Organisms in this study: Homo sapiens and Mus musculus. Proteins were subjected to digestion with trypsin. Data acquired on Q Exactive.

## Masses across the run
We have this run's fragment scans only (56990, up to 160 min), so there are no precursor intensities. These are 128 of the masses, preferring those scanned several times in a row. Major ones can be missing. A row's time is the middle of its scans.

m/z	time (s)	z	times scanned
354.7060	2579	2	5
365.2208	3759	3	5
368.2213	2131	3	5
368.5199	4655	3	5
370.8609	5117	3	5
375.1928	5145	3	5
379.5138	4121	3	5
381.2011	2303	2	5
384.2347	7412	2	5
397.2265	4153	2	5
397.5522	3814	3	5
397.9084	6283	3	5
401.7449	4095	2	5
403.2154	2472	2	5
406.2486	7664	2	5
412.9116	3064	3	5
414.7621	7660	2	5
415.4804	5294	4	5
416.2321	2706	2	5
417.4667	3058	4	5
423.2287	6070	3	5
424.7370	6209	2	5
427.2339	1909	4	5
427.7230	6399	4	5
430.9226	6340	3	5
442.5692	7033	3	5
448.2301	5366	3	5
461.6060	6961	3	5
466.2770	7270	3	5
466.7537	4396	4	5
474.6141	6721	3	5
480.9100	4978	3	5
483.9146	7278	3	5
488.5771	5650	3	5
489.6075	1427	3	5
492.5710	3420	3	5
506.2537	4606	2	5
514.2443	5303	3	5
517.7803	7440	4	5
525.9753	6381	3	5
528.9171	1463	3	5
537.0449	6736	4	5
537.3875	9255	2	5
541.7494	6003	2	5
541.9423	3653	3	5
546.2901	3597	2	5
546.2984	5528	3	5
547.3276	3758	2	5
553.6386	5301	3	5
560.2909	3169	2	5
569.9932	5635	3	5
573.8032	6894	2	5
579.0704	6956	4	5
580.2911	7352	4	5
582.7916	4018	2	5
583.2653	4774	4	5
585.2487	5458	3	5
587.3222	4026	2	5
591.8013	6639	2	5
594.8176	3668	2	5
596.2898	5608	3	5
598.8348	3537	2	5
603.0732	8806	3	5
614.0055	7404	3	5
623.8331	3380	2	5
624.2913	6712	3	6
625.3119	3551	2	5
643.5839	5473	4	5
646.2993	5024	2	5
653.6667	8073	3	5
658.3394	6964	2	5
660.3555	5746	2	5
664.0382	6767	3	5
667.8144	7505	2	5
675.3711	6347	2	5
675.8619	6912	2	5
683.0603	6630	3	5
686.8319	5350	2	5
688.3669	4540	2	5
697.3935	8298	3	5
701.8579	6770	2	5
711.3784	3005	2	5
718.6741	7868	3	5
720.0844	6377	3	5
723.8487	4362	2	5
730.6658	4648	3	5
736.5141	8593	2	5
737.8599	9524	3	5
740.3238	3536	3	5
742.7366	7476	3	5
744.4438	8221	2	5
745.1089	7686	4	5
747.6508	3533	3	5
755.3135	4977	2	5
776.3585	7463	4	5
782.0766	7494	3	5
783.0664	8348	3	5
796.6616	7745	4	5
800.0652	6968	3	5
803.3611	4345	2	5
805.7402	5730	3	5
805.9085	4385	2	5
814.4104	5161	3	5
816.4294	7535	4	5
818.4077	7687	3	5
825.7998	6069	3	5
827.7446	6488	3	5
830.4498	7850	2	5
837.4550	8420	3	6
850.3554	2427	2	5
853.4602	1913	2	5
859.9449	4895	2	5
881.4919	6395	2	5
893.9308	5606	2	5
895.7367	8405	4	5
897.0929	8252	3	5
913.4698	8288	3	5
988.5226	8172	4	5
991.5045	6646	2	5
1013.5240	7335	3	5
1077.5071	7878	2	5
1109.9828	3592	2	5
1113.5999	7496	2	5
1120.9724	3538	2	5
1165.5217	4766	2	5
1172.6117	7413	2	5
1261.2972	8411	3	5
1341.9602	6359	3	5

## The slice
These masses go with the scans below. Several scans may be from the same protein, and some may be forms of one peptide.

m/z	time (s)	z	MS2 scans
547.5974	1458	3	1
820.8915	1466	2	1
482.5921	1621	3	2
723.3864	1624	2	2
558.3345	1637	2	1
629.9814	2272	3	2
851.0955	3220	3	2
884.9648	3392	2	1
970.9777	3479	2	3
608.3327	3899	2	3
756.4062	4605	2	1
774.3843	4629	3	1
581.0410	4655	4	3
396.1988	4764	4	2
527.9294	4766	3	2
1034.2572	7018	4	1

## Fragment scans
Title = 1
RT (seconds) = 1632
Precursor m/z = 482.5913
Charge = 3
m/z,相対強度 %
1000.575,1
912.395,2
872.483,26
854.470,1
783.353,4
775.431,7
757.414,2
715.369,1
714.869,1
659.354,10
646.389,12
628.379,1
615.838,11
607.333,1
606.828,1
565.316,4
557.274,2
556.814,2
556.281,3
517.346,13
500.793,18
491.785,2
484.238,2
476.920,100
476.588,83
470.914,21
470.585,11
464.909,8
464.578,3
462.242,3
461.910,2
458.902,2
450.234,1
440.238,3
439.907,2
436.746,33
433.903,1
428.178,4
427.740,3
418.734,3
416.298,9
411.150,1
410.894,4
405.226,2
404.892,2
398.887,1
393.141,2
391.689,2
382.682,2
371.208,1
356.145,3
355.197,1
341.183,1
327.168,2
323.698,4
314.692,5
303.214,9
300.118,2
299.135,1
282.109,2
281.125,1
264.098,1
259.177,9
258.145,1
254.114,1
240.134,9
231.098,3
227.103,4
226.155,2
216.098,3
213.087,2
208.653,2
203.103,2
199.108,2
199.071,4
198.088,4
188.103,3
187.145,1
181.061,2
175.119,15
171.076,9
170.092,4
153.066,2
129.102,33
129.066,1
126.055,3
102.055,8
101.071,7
Candidate: QSTEKPEETLKR
Assignment confidence: 99%
Other candidates: none found
Protein: A-kinase anchor protein 12 (AKAP12, Q02952)
Fragment assignments: a1 = 101.071 | Imm-E = 102.055 | y1 = 175.119 | a2 = 188.103 | b2-18 = 198.088 | b2-17 = 199.071 | PE-28 internal = 199.108 | TE-28 internal = 203.103 | y3^2 = 208.653 | TE-18 internal = 213.087 | b2 = 216.098 | KP internal = 226.155 | PE internal = 227.103 | TE internal = 231.098 | EK-18 internal = 240.134 | EK internal = 258.145 | y4^2 = 259.177 | b3-18 = 299.135 | b3-17 = 300.118 | y2 = 303.214 | y5-18^2 = 314.692 | y5^2 = 323.698 | b6-18^2 = 327.168 | EKP internal = 355.197 | PEE internal = 356.145 | b7-18^2 = 391.689 | y10^3 = 410.894 | y3 = 416.298 | y7-18^2 = 427.740 | b4-18 = 428.178 | y7^2 = 436.746 | y11^3 = 439.907 | y11^3 M+1 = 440.238 | parent-18^3 = 476.588 | parent-17^3 = 476.920 | EKPE internal = 484.238 | y8-18^2 = 491.785 | y8^2 = 500.793 | y4 = 517.346 | y9^2 = 565.316 | y10-18^2 = 606.828 | y10-18^2 M+1 = 607.333 | y10^2 = 615.838 | y5-18 = 628.379 | y5 = 646.389 | y11^2 = 659.354 | y6-18 = 757.414 | y6 = 775.431 | b7-17 = 783.353 | y7-18 = 854.470 | y7 = 872.483 | b8-17 = 912.395 | y8 = 1000.575

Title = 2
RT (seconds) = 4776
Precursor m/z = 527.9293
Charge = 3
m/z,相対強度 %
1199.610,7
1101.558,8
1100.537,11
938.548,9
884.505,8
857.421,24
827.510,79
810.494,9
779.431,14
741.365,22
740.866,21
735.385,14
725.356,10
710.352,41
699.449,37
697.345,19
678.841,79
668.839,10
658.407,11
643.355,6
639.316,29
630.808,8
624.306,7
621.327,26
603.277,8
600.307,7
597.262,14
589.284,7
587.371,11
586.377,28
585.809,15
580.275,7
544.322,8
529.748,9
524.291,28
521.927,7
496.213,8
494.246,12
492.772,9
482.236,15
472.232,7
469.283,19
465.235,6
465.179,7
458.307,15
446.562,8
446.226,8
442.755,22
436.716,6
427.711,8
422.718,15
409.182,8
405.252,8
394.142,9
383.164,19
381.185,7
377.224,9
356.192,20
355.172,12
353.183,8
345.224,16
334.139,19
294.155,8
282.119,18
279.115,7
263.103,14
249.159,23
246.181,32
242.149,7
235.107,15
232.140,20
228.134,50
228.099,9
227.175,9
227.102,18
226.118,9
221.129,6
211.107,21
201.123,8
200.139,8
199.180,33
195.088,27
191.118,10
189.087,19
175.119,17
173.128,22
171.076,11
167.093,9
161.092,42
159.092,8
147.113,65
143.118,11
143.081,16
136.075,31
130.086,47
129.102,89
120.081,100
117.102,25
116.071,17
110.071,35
Candidate: TSGHVDKFADFMVK
Assignment confidence: 99%
Other candidates: none found
Protein: Glycine--tRNA ligase (GARS1, P41250)
Fragment assignments: Imm-H = 110.071 | Imm-F = 120.081 | y1-18 = 129.102 | y1-17 = 130.086 | y1 = 147.113 | a2 = 161.092 | b2-18 = 171.076 | b2 = 189.087 | b3-18 = 228.099 | y2 = 246.181 | SGH internal = 282.119 | GHV internal = 294.155 | FAD internal = 334.139 | a4 = 355.172 | y3 = 377.224 | SGHV internal = 381.185 | b4 = 383.164 | DFM internal = 394.142 | GHVD internal = 409.182 | b8-18^2 = 427.711 | b8^2 = 436.716 | y11^3 = 446.226 | y11^3 M+1 = 446.562 | ADFM internal = 465.179 | y12^3 = 465.235 | b9^2 = 472.232 | b5 = 482.236 | y13^3 = 494.246 | parent-18^3 = 521.927 | y4 = 524.291 | b10^2 = 529.748 | b6 = 597.262 | y10^2 = 600.307 | b11^2 = 603.277 | y5 = 639.316 | y11^2 = 668.839 | y12^2 = 697.345 | y6 = 710.352 | b7 = 725.356 | y13^2 = 740.866 | y13^2 M+1 = 741.365 | y7 = 857.421 | y9 = 1100.537 | y10 = 1199.610

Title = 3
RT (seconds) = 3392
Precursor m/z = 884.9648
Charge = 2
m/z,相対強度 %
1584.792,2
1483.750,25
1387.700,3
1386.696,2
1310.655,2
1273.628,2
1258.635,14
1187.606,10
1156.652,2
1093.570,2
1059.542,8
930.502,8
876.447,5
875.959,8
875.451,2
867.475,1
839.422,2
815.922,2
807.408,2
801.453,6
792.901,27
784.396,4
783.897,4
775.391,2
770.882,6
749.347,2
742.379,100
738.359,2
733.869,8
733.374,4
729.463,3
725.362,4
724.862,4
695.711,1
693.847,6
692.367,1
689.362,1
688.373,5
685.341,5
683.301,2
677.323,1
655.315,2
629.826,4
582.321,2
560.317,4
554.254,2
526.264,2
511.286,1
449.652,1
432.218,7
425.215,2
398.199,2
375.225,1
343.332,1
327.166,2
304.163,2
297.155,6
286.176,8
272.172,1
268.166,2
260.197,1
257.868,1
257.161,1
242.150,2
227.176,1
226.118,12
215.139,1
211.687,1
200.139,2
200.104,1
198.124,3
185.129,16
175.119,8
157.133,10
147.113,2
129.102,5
Candidate: AITPQAQEELQKQER
Assignment confidence: 99%
Other candidates: none found
Protein: A-kinase anchor protein 12 (AKAP12, Q02952)
Fragment assignments: a2 = 157.133 | y1 = 175.119 | b2 = 185.129 | PQ-28 internal = 198.124 | QA internal = 200.104 | IT internal = 215.139 | PQ internal = 226.118 | LQ internal = 242.150 | QK internal = 257.161 | b3-18 = 268.166 | b3 = 286.176 | PQA internal = 297.155 | y2 = 304.163 | TPQ internal = 327.166 | PQAQ internal = 425.215 | y3 = 432.218 | b5 = 511.286 | PQAQE internal = 554.254 | y4 = 560.317 | b6 = 582.321 | y10^2 = 629.826 | PQAQEE internal = 683.301 | y11-17^2 = 685.341 | y5 = 688.373 | b7-18 = 692.367 | y11^2 = 693.847 | b13-17^2 = 724.862 | b13-17^2 M+1 = 725.362 | b13^2 = 733.374 | y12-17^2 = 733.869 | y12^2 = 742.379 | y13-18^2 = 783.897 | y13-17^2 = 784.396 | y13^2 = 792.901 | y6 = 801.453 | b8 = 839.422 | parent-18^2 = 875.959 | parent-17^2 = 876.447 | y7 = 930.502 | y8 = 1059.542 | y9 = 1187.606 | y10 = 1258.635 | y11 = 1386.696 | y11 M+1 = 1387.700 | y12 = 1483.750 | y13 = 1584.792

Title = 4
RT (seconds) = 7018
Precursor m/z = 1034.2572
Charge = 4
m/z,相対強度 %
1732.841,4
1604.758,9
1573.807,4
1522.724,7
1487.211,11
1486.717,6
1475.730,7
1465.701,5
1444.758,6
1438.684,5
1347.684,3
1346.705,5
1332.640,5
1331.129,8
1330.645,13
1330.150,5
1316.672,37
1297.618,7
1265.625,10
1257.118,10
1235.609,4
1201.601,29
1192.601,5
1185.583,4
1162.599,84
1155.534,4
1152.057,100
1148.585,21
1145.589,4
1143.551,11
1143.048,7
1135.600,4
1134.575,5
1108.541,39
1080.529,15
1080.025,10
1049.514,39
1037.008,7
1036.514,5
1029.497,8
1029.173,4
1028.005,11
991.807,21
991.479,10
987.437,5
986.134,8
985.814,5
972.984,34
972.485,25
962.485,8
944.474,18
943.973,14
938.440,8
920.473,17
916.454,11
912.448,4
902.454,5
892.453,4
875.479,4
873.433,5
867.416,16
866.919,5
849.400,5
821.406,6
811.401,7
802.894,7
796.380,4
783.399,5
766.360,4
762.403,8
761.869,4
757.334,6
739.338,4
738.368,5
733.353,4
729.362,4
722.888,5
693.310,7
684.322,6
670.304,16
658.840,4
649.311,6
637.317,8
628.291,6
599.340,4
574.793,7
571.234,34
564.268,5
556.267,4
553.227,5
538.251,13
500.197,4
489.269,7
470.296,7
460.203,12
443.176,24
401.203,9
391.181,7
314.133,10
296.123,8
Candidate: LSAEYEKVELPSEEQVSGSQGPSEEKPAPLATEVFDEK
Assignment confidence: 99%
Other candidates: none found
Protein: A-kinase anchor protein 12 (AKAP12, Q02952)
Fragment assignments: PSE-18 internal = 296.123 | PSE internal = 314.133 | y3 = 391.181 | b4 = 401.203 | PSEE internal = 443.176 | KVEL internal = 470.296 | y4 = 538.251 | b5 = 564.268 | PSEEQ internal = 571.234 | y10^2 = 574.793 | y5 = 637.317 | y12^2 = 658.840 | PSEEQV internal = 670.304 | b6 = 693.310 | y13^2 = 722.888 | b13-18^2 = 729.362 | b13^2 = 738.368 | y6 = 766.360 | b14^2 = 802.894 | b7 = 821.406 | y7-18 = 849.400 | b15^2 = 866.919 | y7 = 867.416 | b8-18 = 902.454 | b16^2 = 916.454 | b8 = 920.473 | y8 = 938.440 | y17^2 = 943.973 | y17^2 M+1 = 944.474 | y18^2 = 972.485 | y18^2 M+1 = 972.984 | y28^3 = 991.479 | y28^3 M+1 = 991.807 | y19-17^2 = 1028.005 | y29^3 = 1029.173 | y19^2 = 1036.514 | y19^2 M+1 = 1037.008 | b9 = 1049.514 | y20^2 = 1080.025 | y20^2 M+1 = 1080.529 | y21^2 = 1108.541 | y22-18^2 = 1143.048 | y22-17^2 = 1143.551 | b10-17 = 1145.589 | y10 = 1148.585 | y22^2 = 1152.057 | b10 = 1162.599 | y23-18^2 = 1192.601 | y23^2 = 1201.601 | y24-17^2 = 1257.118 | y24^2 = 1265.625 | y12 = 1316.672 | y25^2 = 1330.150 | y25^2 M+1 = 1330.645 | y13 = 1444.758 | b13 = 1475.730 | y28^2 = 1486.717 | y28^2 M+1 = 1487.211 | y14 = 1573.807 | b14 = 1604.758 | b15 = 1732.841

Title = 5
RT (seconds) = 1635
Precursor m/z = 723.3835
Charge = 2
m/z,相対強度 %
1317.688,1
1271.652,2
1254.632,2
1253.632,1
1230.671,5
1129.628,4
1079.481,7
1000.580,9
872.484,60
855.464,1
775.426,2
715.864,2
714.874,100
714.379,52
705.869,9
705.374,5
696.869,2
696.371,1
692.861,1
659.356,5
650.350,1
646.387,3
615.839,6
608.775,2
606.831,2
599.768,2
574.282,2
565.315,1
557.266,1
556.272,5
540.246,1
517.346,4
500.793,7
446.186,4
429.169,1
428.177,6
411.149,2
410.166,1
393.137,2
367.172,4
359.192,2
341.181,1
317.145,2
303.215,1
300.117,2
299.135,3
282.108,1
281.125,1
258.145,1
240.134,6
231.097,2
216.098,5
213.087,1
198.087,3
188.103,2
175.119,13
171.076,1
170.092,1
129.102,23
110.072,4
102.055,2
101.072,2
Same neutral mass as scan 1, at another charge and at about the same time. The peaks in common include that scan's y5, y6, y7, y8, y8^2, y9^2, y10^2 and y11^2.
Candidate: QSTEKPEETLKR
Assignment confidence: 99%
Other candidates: none found
Protein: A-kinase anchor protein 12 (AKAP12, Q02952)
Fragment assignments: a1 = 101.072 | Imm-E = 102.055 | y1 = 175.119 | a2 = 188.103 | b2-18 = 198.087 | TE-18 internal = 213.087 | b2 = 216.098 | TE internal = 231.097 | EK-18 internal = 240.134 | EK internal = 258.145 | b3-18 = 299.135 | b3-17 = 300.117 | y2 = 303.215 | b3 = 317.145 | TEK-18 internal = 341.181 | TEK internal = 359.192 | b4-18 = 428.177 | b4 = 446.186 | y8^2 = 500.793 | y4 = 517.346 | b5-18 = 556.272 | y9^2 = 565.315 | b5 = 574.282 | y10-18^2 = 606.831 | y10^2 = 615.839 | y5 = 646.387 | y11-18^2 = 650.350 | y11^2 = 659.356 | parent-18^2 = 714.379 | parent-17^2 = 714.874 | y6 = 775.426 | y7-17 = 855.464 | y7 = 872.484 | y8 = 1000.580 | y9 = 1129.628 | y10 = 1230.671 | b11-18 = 1253.632 | b11-17 = 1254.632 | b11 = 1271.652 | y11 = 1317.688

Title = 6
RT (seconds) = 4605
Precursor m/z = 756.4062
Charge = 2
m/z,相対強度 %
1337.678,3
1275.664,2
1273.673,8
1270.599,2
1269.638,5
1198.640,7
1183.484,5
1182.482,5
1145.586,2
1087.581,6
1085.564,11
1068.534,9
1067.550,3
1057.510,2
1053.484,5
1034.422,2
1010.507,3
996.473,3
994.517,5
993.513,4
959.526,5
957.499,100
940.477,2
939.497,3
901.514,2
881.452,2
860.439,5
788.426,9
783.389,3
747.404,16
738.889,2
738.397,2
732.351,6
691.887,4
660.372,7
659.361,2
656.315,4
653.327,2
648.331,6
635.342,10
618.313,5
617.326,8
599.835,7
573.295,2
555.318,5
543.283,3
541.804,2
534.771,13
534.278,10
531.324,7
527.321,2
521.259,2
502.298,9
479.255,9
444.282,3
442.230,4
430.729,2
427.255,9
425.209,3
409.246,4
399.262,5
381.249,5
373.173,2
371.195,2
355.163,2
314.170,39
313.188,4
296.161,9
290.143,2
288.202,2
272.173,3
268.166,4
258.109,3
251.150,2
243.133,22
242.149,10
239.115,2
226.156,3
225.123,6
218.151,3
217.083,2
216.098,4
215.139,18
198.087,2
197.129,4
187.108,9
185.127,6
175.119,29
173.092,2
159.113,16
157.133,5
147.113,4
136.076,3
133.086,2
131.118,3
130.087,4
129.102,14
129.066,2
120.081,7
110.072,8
Candidate: ELALQPKDDIVDR
Assignment confidence: 99%
Other candidates: none found
Protein: Glycine--tRNA ligase (GARS1, P41250)
Fragment assignments: LA-28 internal = 157.133 | y1 = 175.119 | LA internal = 185.127 | a2 = 215.139 | b2-18 = 225.123 | PK internal = 226.156 | LQ internal = 242.149 | b2 = 243.133 | y2 = 290.143 | b3-18 = 296.161 | ALQ internal = 313.188 | b3 = 314.170 | a4 = 399.262 | b4-18 = 409.246 | b4 = 427.255 | y7^2 = 430.729 | y8^2 = 479.255 | y4 = 502.298 | a5 = 527.321 | y9-18^2 = 534.278 | y9-17^2 = 534.771 | y9^2 = 543.283 | b5 = 555.318 | y5 = 617.326 | y11^2 = 635.342 | y12^2 = 691.887 | y6 = 732.351 | parent-18^2 = 747.404 | y7 = 860.439 | y8-18 = 939.497 | y8-17 = 940.477 | y8 = 957.499 | b9 = 1010.507 | y9-18 = 1067.550 | y9-17 = 1068.534 | y9 = 1085.564 | y10 = 1198.640 | b12 = 1337.678

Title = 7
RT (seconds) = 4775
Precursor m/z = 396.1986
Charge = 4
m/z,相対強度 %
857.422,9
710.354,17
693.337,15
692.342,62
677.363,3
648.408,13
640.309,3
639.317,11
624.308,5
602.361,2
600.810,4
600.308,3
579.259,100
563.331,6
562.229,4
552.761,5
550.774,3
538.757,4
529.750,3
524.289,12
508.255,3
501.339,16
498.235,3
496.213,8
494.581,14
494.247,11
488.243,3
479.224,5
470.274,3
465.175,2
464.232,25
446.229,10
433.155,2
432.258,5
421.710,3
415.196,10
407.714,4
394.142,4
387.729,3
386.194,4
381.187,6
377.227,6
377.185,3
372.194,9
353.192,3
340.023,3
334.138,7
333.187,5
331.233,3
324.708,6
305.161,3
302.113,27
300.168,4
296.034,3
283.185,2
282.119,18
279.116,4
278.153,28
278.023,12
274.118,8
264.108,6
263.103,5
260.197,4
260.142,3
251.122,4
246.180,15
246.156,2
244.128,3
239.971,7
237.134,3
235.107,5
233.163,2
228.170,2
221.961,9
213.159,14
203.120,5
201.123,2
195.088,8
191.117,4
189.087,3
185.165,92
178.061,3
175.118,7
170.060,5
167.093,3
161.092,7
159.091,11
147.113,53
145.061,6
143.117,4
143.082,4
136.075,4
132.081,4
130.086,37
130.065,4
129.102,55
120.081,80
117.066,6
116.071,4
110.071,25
Same neutral mass as scan 2, at another charge and at about the same time. Shared peaks include scan 2's y2, y4, y5, y6, y7, y10^2, y11^3 and y13^3.
Candidate: TSGHVDKFADFMVK
Assignment confidence: 99%
Other candidates: none found
Protein: Glycine--tRNA ligase (GARS1, P41250)
Fragment assignments: Imm-H = 110.071 | SG-28 internal = 117.066 | Imm-F = 120.081 | y1-18 = 129.102 | y1-17 = 130.086 | SG internal = 145.061 | y1 = 147.113 | a2 = 161.092 | GH-28 internal = 167.093 | b2 = 189.087 | GH internal = 195.088 | y2-18 = 228.170 | DF-28 internal = 235.107 | HV internal = 237.134 | DK internal = 244.128 | y2 = 246.180 | FM-28 internal = 251.122 | DF internal = 263.103 | SGH-18 internal = 264.108 | FM internal = 279.116 | SGH internal = 282.119 | FAD internal = 334.138 | SGHV internal = 381.187 | DFM internal = 394.142 | y11^3 = 446.229 | b13^3 = 479.224 | y13^3 = 494.247 | y13^3 M+1 = 494.581 | y4 = 524.289 | b10^2 = 529.750 | y9^2 = 550.774 | y10^2 = 600.308 | y10^2 M+1 = 600.810 | y5 = 639.317 | y6-18 = 692.342 | y6 = 710.354 | y7 = 857.422

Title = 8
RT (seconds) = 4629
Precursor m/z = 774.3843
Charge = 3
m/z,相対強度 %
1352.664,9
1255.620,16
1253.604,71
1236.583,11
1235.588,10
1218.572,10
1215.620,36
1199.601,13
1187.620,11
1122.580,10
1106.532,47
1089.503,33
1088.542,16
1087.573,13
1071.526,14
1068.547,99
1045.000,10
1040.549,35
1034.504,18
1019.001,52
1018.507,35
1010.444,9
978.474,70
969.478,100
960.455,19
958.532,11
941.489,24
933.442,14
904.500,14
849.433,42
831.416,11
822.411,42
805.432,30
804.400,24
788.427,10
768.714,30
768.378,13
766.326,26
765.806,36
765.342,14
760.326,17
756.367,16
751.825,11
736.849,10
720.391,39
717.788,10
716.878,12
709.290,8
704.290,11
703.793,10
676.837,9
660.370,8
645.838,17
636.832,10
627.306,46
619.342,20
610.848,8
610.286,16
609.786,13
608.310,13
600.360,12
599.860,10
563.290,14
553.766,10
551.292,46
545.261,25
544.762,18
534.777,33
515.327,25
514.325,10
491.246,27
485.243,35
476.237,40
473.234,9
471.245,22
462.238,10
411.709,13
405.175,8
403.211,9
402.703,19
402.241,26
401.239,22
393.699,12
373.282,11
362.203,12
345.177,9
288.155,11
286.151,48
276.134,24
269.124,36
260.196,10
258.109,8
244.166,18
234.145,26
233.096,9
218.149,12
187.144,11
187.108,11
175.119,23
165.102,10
Candidate: ERPPAPSSFVFQEETKEQSK
Assignment confidence: 99%
Other candidates: none found
Protein: A-kinase anchor protein 12 (AKAP12, Q02952)
Fragment assignments: y2 = 234.145 | QE internal = 258.109 | b2-17 = 269.124 | FQ internal = 276.134 | b2 = 286.151 | y3-17 = 345.177 | y3 = 362.203 | b8-18^2 = 402.703 | FQE internal = 405.175 | b8^2 = 411.709 | y4-18 = 473.234 | b9-18^2 = 476.237 | b9^2 = 485.243 | y4 = 491.246 | b10^2 = 534.777 | y9-18^2 = 544.762 | y9-17^2 = 545.261 | b5 = 551.292 | y9^2 = 553.766 | b11^2 = 608.310 | y5 = 619.342 | y10^2 = 627.306 | y11^2 = 676.837 | y6 = 720.391 | parent-18^3 = 768.378 | parent-17^3 = 768.714 | b8-18 = 804.400 | b8 = 822.411 | y7-18 = 831.416 | y7 = 849.433 | a9 = 941.489 | y8-18 = 960.455 | b9 = 969.478 | y8 = 978.474 | y18^2 = 1018.507 | y18^2 M+1 = 1019.001 | a10 = 1040.549 | b10 = 1068.547 | y9-17 = 1089.503 | y9 = 1106.532 | a11 = 1187.620 | b11 = 1215.620 | y10-18 = 1235.588 | y10-17 = 1236.583 | y10 = 1253.604 | y11 = 1352.664

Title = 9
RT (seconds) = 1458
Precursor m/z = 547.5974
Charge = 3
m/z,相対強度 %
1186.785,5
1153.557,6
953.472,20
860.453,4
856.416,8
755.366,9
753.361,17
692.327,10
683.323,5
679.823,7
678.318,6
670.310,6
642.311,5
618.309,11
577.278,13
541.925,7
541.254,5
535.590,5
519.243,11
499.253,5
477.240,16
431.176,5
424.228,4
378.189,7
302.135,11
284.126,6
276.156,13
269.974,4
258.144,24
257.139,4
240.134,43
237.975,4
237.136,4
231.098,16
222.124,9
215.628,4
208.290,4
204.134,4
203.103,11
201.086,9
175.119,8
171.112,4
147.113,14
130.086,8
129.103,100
Candidate: EKTEAEPTHVNEEK
Assignment confidence: 99%
Other candidates: none found
Protein: A-kinase anchor protein 12 (AKAP12, Q02952)
Fragment assignments: y1-18 = 129.103 | y1-17 = 130.086 | y1 = 147.113 | EA internal = 201.086 | y3^2 = 203.103 | TE internal = 231.098 | HV internal = 237.136 | b2-18 = 240.134 | b2 = 258.144 | y2 = 276.156 | TEA-18 internal = 284.126 | TEA internal = 302.135 | y6^2 = 378.189 | TEAE internal = 431.176 | y8^2 = 477.240 | y4 = 519.243 | parent-17^3 = 541.925 | y10^2 = 577.278 | y5 = 618.309 | b6-18 = 670.310 | PTHVNE internal = 678.318 | b12^2 = 683.323 | y12^2 = 692.327 | y6 = 755.366 | y7 = 856.416 | y8 = 953.472 | y10 = 1153.557

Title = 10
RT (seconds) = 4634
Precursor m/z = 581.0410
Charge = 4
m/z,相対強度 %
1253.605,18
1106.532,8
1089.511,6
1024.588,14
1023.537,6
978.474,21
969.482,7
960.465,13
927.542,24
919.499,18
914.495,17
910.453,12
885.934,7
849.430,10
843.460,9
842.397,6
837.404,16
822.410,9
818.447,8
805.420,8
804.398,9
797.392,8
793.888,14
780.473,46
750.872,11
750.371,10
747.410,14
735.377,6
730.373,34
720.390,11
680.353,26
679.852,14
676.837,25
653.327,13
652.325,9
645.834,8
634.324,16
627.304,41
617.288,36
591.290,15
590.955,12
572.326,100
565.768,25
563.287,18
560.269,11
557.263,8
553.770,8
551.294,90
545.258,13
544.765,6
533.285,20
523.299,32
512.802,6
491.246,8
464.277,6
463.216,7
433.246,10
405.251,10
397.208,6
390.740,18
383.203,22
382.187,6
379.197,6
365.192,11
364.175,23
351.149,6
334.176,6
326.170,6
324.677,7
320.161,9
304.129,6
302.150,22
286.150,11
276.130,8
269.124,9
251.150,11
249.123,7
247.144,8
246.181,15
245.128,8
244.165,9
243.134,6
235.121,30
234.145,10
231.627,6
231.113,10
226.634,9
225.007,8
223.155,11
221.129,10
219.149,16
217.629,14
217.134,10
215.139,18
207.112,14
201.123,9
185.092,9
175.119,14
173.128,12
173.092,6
The same neutral mass as scan 8, at another charge and at about the same time. The peaks in common include that scan's y6, y7, y8, y9, y9^2, y10, y10^2 and y11^2.
Candidate: ERPPAPSSFVFQEETKEQSK
Assignment confidence: 99%
Other candidates: none found
Protein: A-kinase anchor protein 12 (AKAP12, Q02952)
Fragment assignments: y3-17^2 = 173.092 | b4-18^2 = 231.627 | y2 = 234.145 | b2-17 = 269.124 | b2 = 286.150 | b6^2 = 324.677 | SFV internal = 334.176 | b3-18 = 365.192 | b3 = 383.203 | y4 = 491.246 | a5 = 523.299 | b5-18 = 533.285 | y9-18^2 = 544.765 | y9-17^2 = 545.258 | b5 = 551.294 | y9^2 = 553.770 | y15^3 = 590.955 | y15^3 M+1 = 591.290 | y10^2 = 627.304 | y11^2 = 676.837 | y6 = 720.390 | b7 = 735.377 | y12^2 = 750.371 | y12^2 M+1 = 750.872 | y13^2 = 793.888 | b8-18 = 804.398 | b8 = 822.410 | y14^2 = 837.404 | y7 = 849.430 | y15^2 = 885.934 | y8-18 = 960.465 | b9 = 969.482 | y8 = 978.474 | y9-17 = 1089.511 | y9 = 1106.532 | y10 = 1253.605

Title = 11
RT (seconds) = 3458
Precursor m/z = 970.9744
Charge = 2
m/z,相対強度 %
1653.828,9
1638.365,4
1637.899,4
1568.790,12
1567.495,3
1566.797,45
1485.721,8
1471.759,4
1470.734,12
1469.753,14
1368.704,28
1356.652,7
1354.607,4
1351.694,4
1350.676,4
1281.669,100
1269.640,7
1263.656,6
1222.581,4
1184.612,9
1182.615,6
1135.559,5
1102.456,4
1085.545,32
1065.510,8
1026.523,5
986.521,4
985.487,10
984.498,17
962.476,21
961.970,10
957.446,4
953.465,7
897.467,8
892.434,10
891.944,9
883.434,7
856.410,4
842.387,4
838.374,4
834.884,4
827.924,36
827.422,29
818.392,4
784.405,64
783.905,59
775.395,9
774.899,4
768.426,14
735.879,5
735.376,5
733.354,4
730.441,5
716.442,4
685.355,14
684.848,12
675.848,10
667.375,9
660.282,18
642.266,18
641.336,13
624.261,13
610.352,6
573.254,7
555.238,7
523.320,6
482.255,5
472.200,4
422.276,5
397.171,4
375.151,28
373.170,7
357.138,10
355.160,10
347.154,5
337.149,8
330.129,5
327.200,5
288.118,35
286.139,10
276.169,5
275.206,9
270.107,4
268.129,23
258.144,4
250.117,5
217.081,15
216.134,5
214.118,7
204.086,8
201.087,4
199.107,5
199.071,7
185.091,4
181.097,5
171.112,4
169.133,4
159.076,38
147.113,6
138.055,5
Candidate: SAESPTSPVTSETGSTFKK
Assignment confidence: 99%
Other candidates: none found
Protein: A-kinase anchor protein 12 (AKAP12, Q02952)
Fragment assignments: y1 = 147.113 | b2 = 159.076 | PT-28 internal = 171.112 | PT-18 internal = 181.097 | SP internal = 185.091 | ES-18 internal = 199.071 | PT internal = 199.107 | AE internal = 201.087 | ES internal = 217.081 | SPT-18 internal = 268.129 | b3-18 = 270.107 | y2 = 275.206 | FK internal = 276.169 | SPT internal = 286.139 | b3 = 288.118 | a4 = 347.154 | b4-18 = 357.138 | SPTS internal = 373.170 | b4 = 375.151 | y3 = 422.276 | b5 = 472.200 | y4 = 523.320 | b6-18 = 555.238 | b6 = 573.254 | y5 = 610.352 | y12^2 = 641.336 | b7-18 = 642.266 | b7 = 660.282 | y6 = 667.375 | y13-18^2 = 675.848 | y13^2 = 684.848 | y13^2 M+1 = 685.355 | y14^2 = 735.376 | y14^2 M+1 = 735.879 | y7 = 768.426 | y15-18^2 = 774.899 | y15-17^2 = 775.395 | y15^2 = 783.905 | y15^2 M+1 = 784.405 | y16^2 = 827.422 | y16^2 M+1 = 827.924 | b9 = 856.410 | y17-17^2 = 883.434 | y17^2 = 891.944 | y8 = 897.467 | b10 = 957.446 | parent-18^2 = 961.970 | parent-18^2 M+1 = 962.476 | y9 = 984.498 | y10 = 1085.545 | y11 = 1184.612 | y12-18 = 1263.656 | y12 = 1281.669 | y13-18 = 1350.676 | y13 = 1368.704 | y14 = 1469.753 | y15 = 1566.797 | y16 = 1653.828

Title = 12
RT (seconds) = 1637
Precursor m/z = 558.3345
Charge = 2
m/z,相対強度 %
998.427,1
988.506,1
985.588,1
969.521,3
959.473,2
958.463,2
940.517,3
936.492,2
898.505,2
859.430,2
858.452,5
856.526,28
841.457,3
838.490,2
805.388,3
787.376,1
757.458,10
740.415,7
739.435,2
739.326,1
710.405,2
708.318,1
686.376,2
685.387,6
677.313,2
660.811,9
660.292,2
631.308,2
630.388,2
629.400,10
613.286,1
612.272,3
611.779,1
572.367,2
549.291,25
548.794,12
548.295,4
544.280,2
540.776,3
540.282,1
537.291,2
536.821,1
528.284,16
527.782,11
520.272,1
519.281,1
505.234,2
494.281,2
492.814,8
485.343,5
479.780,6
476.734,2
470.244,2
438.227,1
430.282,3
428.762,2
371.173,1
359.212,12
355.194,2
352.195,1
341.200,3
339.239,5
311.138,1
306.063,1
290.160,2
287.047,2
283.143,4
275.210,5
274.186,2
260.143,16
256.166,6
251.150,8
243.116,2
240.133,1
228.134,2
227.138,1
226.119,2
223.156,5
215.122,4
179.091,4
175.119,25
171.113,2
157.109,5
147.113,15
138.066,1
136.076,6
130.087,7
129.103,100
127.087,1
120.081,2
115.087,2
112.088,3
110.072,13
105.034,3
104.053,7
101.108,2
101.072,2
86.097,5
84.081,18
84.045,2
Candidate: MKVQGSPLKK
Assignment confidence: 99%
Other candidates: none found
Protein: A-kinase anchor protein 12 (AKAP12, Q02952)
Fragment assignments: Imm-Q-17 = 84.045 | Imm-K-17 = 84.081 | Imm-L/I = 86.097 | Imm-Q = 101.072 | Imm-K = 101.108 | Imm-M = 104.053 | y1-18 = 129.103 | y1-17 = 130.087 | y1 = 147.113 | b2-17 = 243.116 | b2 = 260.143 | y2 = 275.210 | PLK internal = 339.239 | b3-18 = 341.200 | b3 = 359.212 | b4-17 = 470.244 | y4 = 485.343 | y9^2 = 492.814 | y6 = 629.400 | y7 = 757.458 | b8 = 841.457 | y8 = 856.526

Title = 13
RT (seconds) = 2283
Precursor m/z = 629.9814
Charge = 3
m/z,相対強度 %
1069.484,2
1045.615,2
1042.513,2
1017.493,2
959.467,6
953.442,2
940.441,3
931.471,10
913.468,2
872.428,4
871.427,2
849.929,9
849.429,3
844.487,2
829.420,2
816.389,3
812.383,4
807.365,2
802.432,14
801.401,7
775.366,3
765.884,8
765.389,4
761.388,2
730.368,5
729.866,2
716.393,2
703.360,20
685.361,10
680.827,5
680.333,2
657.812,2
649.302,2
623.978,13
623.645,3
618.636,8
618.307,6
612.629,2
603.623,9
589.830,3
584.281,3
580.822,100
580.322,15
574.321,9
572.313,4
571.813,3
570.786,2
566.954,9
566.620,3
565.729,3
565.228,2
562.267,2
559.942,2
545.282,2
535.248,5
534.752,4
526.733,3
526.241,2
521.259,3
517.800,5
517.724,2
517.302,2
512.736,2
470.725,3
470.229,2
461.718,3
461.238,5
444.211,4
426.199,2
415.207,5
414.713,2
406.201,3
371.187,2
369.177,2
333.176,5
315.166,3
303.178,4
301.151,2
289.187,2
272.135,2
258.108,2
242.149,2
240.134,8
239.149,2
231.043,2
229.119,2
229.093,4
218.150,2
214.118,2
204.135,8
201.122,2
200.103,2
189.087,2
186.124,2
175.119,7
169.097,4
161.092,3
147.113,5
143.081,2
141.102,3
Candidate: QKEKEDAQEVELQEGK
Assignment confidence: 99%
Other candidates: none found
Protein: A-kinase anchor protein 12 (AKAP12, Q02952)
Fragment assignments: y1 = 147.113 | y2-18 = 186.124 | y2 = 204.135 | b2-18 = 239.149 | b2-17 = 240.134 | y3-18 = 315.166 | y3 = 333.176 | b3-17 = 369.177 | b7-18^2 = 406.201 | b7^2 = 415.207 | y4-17 = 444.211 | y4 = 461.238 | b8-18^2 = 470.229 | b8-17^2 = 470.725 | y9-18^2 = 521.259 | b9-18^2 = 534.752 | b9-17^2 = 535.248 | y5 = 574.321 | b10-18^2 = 584.281 | parent-18^3 = 623.978 | b11-17^2 = 649.302 | b11^2 = 657.812 | y6-18 = 685.361 | y6 = 703.360 | y7 = 802.432 | b7-17 = 812.383 | y14^2 = 816.389 | b7 = 829.420 | b15^2 = 871.427 | y8-18 = 913.468 | y8 = 931.471 | b8-17 = 940.441 | y9-17 = 1042.513 | b9-17 = 1069.484

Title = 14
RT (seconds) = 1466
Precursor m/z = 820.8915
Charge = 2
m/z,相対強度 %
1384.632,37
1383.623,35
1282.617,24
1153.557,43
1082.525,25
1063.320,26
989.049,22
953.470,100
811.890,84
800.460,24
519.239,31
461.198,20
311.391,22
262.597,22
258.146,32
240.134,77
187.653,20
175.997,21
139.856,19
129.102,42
Same neutral mass as scan 9, in a different charge state and at about the same time. Shared peaks include that scan's b2, y4, y8 and y10.
Candidate: EKTEAEPTHVNEEK
Assignment confidence: 90%
Other candidates: none found
Protein: A-kinase anchor protein 12 (AKAP12, Q02952)
Fragment assignments: y1-18 = 129.102 | b2-18 = 240.134 | b2 = 258.146 | y4 = 519.239 | parent-18^2 = 811.890 | y8 = 953.470 | y9 = 1082.525 | y10 = 1153.557 | y12 = 1383.623 | y12 M+1 = 1384.632

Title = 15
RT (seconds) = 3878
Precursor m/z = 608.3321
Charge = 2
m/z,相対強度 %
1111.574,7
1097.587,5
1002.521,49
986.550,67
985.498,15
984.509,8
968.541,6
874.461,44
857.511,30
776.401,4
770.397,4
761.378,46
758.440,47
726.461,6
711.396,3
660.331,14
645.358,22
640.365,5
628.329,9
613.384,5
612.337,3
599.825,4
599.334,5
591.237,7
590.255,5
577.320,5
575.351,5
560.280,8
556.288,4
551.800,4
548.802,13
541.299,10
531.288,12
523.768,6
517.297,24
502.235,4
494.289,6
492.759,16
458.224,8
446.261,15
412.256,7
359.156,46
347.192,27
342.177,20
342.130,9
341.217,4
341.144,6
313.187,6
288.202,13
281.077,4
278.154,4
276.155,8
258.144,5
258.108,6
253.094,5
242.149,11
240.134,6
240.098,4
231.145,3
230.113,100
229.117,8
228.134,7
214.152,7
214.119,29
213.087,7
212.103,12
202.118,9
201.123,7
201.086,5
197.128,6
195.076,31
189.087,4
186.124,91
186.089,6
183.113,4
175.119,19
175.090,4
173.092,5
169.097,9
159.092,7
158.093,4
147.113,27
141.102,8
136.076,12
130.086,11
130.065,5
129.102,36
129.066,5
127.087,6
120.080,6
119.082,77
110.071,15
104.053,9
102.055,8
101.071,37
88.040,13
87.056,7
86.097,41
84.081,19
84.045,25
Candidate: TQEVLQAVAEK
Assignment confidence: 99%
Other candidates: none found
Protein: A-kinase anchor protein 12 (AKAP12, Q02952)
Fragment assignments: Imm-E-18 = 84.045 | Imm-K-17 = 84.081 | Imm-L/I = 86.097 | Imm-Q = 101.071 | Imm-E = 102.055 | y1-18 = 129.102 | y1-17 = 130.086 | y1 = 147.113 | a2 = 202.118 | b2-18 = 212.103 | b2-17 = 213.087 | b2 = 230.113 | AVA internal = 242.149 | y2-18 = 258.144 | y2 = 276.155 | LQA internal = 313.187 | b3-18 = 341.144 | VLQ internal = 341.217 | b3-17 = 342.130 | y3 = 347.192 | b3 = 359.156 | VLQA internal = 412.256 | y4 = 446.261 | b4 = 458.224 | y5 = 517.297 | y10-18^2 = 548.802 | parent-17^2 = 599.825 | y6-17 = 628.329 | y6 = 645.358 | y7 = 758.440 | b7 = 770.397 | y8 = 857.511 | y9-18 = 968.541 | y9 = 986.550 | y10-17 = 1097.587
Likely also present: NVQLTENEIR, charge 2, m/z 608.32; its peaks: y1 = 175.119 | b2 = 214.119 | y2 = 288.202 | b3 = 342.177 | y4 = 531.288 | y5 = 660.331 | y6 = 761.378 | y7 = 874.461 | y8 = 1002.521

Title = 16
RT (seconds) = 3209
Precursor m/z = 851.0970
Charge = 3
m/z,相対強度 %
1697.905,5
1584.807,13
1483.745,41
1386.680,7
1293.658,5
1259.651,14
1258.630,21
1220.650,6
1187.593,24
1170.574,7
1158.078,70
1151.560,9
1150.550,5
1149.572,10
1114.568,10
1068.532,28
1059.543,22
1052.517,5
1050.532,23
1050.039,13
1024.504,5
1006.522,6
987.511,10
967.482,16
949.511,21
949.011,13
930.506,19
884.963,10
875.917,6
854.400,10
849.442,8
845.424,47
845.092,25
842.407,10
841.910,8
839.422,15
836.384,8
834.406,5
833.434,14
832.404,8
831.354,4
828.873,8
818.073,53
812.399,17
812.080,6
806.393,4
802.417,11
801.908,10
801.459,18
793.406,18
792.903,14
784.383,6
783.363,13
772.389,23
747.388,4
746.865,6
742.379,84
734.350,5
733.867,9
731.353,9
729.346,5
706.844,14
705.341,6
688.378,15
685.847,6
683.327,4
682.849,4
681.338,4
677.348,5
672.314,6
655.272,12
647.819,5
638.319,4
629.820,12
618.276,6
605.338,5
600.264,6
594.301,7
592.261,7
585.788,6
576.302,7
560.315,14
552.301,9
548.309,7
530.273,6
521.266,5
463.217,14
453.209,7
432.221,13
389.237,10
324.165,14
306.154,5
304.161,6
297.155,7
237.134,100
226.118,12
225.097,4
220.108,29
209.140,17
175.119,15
Relative to scan 3, this peptide measures about 782.35 Da heavier. Shared peaks include that scan's y9, y10, y10^2, y11, y12, y12^2, y13 and y13^2. Moved by the same mass: scan 3's b2 to 967.482 (b9 here), b3 to 1068.532 (b10 here), b5 to 1293.658 (b12 here).
Candidate: VHSESDKAITPQAQEELQKQER
Assignment confidence: 99%
Other candidates: none found
Protein: A-kinase anchor protein 12 (AKAP12, Q02952)
Fragment assignments: y1 = 175.119 | a2 = 209.140 | HS internal = 225.097 | PQ internal = 226.118 | b2 = 237.134 | PQA internal = 297.155 | y2 = 304.161 | b3-18 = 306.154 | b3 = 324.165 | y3 = 432.221 | b4 = 453.209 | y8-18^2 = 521.266 | y8^2 = 530.273 | y4 = 560.315 | y9-17^2 = 585.788 | y9^2 = 594.301 | y10^2 = 629.820 | b12-18^2 = 638.319 | b6 = 655.272 | b13^2 = 682.849 | y5 = 688.378 | y12-17^2 = 733.867 | y12^2 = 742.379 | b14^2 = 746.865 | y20^3 = 772.389 | b7 = 783.363 | y13-17^2 = 784.383 | y13^2 = 792.903 | y13^2 M+1 = 793.406 | y6 = 801.459 | y21^3 = 818.073 | b8-18 = 836.384 | parent-18^3 = 845.092 | parent-17^3 = 845.424 | y14^2 = 849.442 | b8 = 854.400 | b16^2 = 875.917 | y15^2 = 884.963 | y7 = 930.506 | y16^2 = 949.011 | y16^2 M+1 = 949.511 | b9 = 967.482 | y17^2 = 1006.522 | y18^2 = 1050.039 | b10-18 = 1050.532 | y8 = 1059.543 | b10 = 1068.532 | y19^2 = 1114.568 | y20-17^2 = 1149.572 | y20^2 = 1158.078 | y9-17 = 1170.574 | y9 = 1187.593 | y10 = 1258.630 | b12 = 1293.658 | y11 = 1386.680 | y12 = 1483.745 | y13 = 1584.807 | y14 = 1697.905

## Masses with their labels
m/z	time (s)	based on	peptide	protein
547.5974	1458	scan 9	EKTEAEPTHVNEEK	AKAP12
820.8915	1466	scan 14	EKTEAEPTHVNEEK	AKAP12
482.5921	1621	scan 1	QSTEKPEETLKR	AKAP12
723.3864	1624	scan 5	QSTEKPEETLKR	AKAP12
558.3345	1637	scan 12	MKVQGSPLKK	AKAP12
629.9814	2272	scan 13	QKEKEDAQEVELQEGK	AKAP12
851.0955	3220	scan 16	VHSESDKAITPQAQEELQKQER	AKAP12
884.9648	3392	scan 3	AITPQAQEELQKQER	AKAP12
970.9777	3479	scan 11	SAESPTSPVTSETGSTFKK	AKAP12
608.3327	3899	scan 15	TQEVLQAVAEK	AKAP12
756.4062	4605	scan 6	ELALQPKDDIVDR	GARS1
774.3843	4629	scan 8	ERPPAPSSFVFQEETKEQSK	AKAP12
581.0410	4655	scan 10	ERPPAPSSFVFQEETKEQSK	AKAP12
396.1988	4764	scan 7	TSGHVDKFADFMVK	GARS1
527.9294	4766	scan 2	TSGHVDKFADFMVK	GARS1
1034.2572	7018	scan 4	LSAEYEKVELPSEEQVSGSQGPSEEKPAPLATEVFDEK	AKAP12

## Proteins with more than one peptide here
- Scans 1, 3, 4, 5, 8, 9, 10, 11, 12, 13, 14, 15 and 16: 10 peptides of A-kinase anchor protein 12 (AKAP12, Q02952). These scans cover residues 234-245, 280-298, 370-407, 509-518, 1039-1049, 1219-1238, 1344-1357 and 1735-1772 of its 1782 residues.
- Scans 2, 6 and 7: 2 peptides of Glycine--tRNA ligase (GARS1, P41250). These scans cover residues 109-121 and 191-204 of its 739 residues.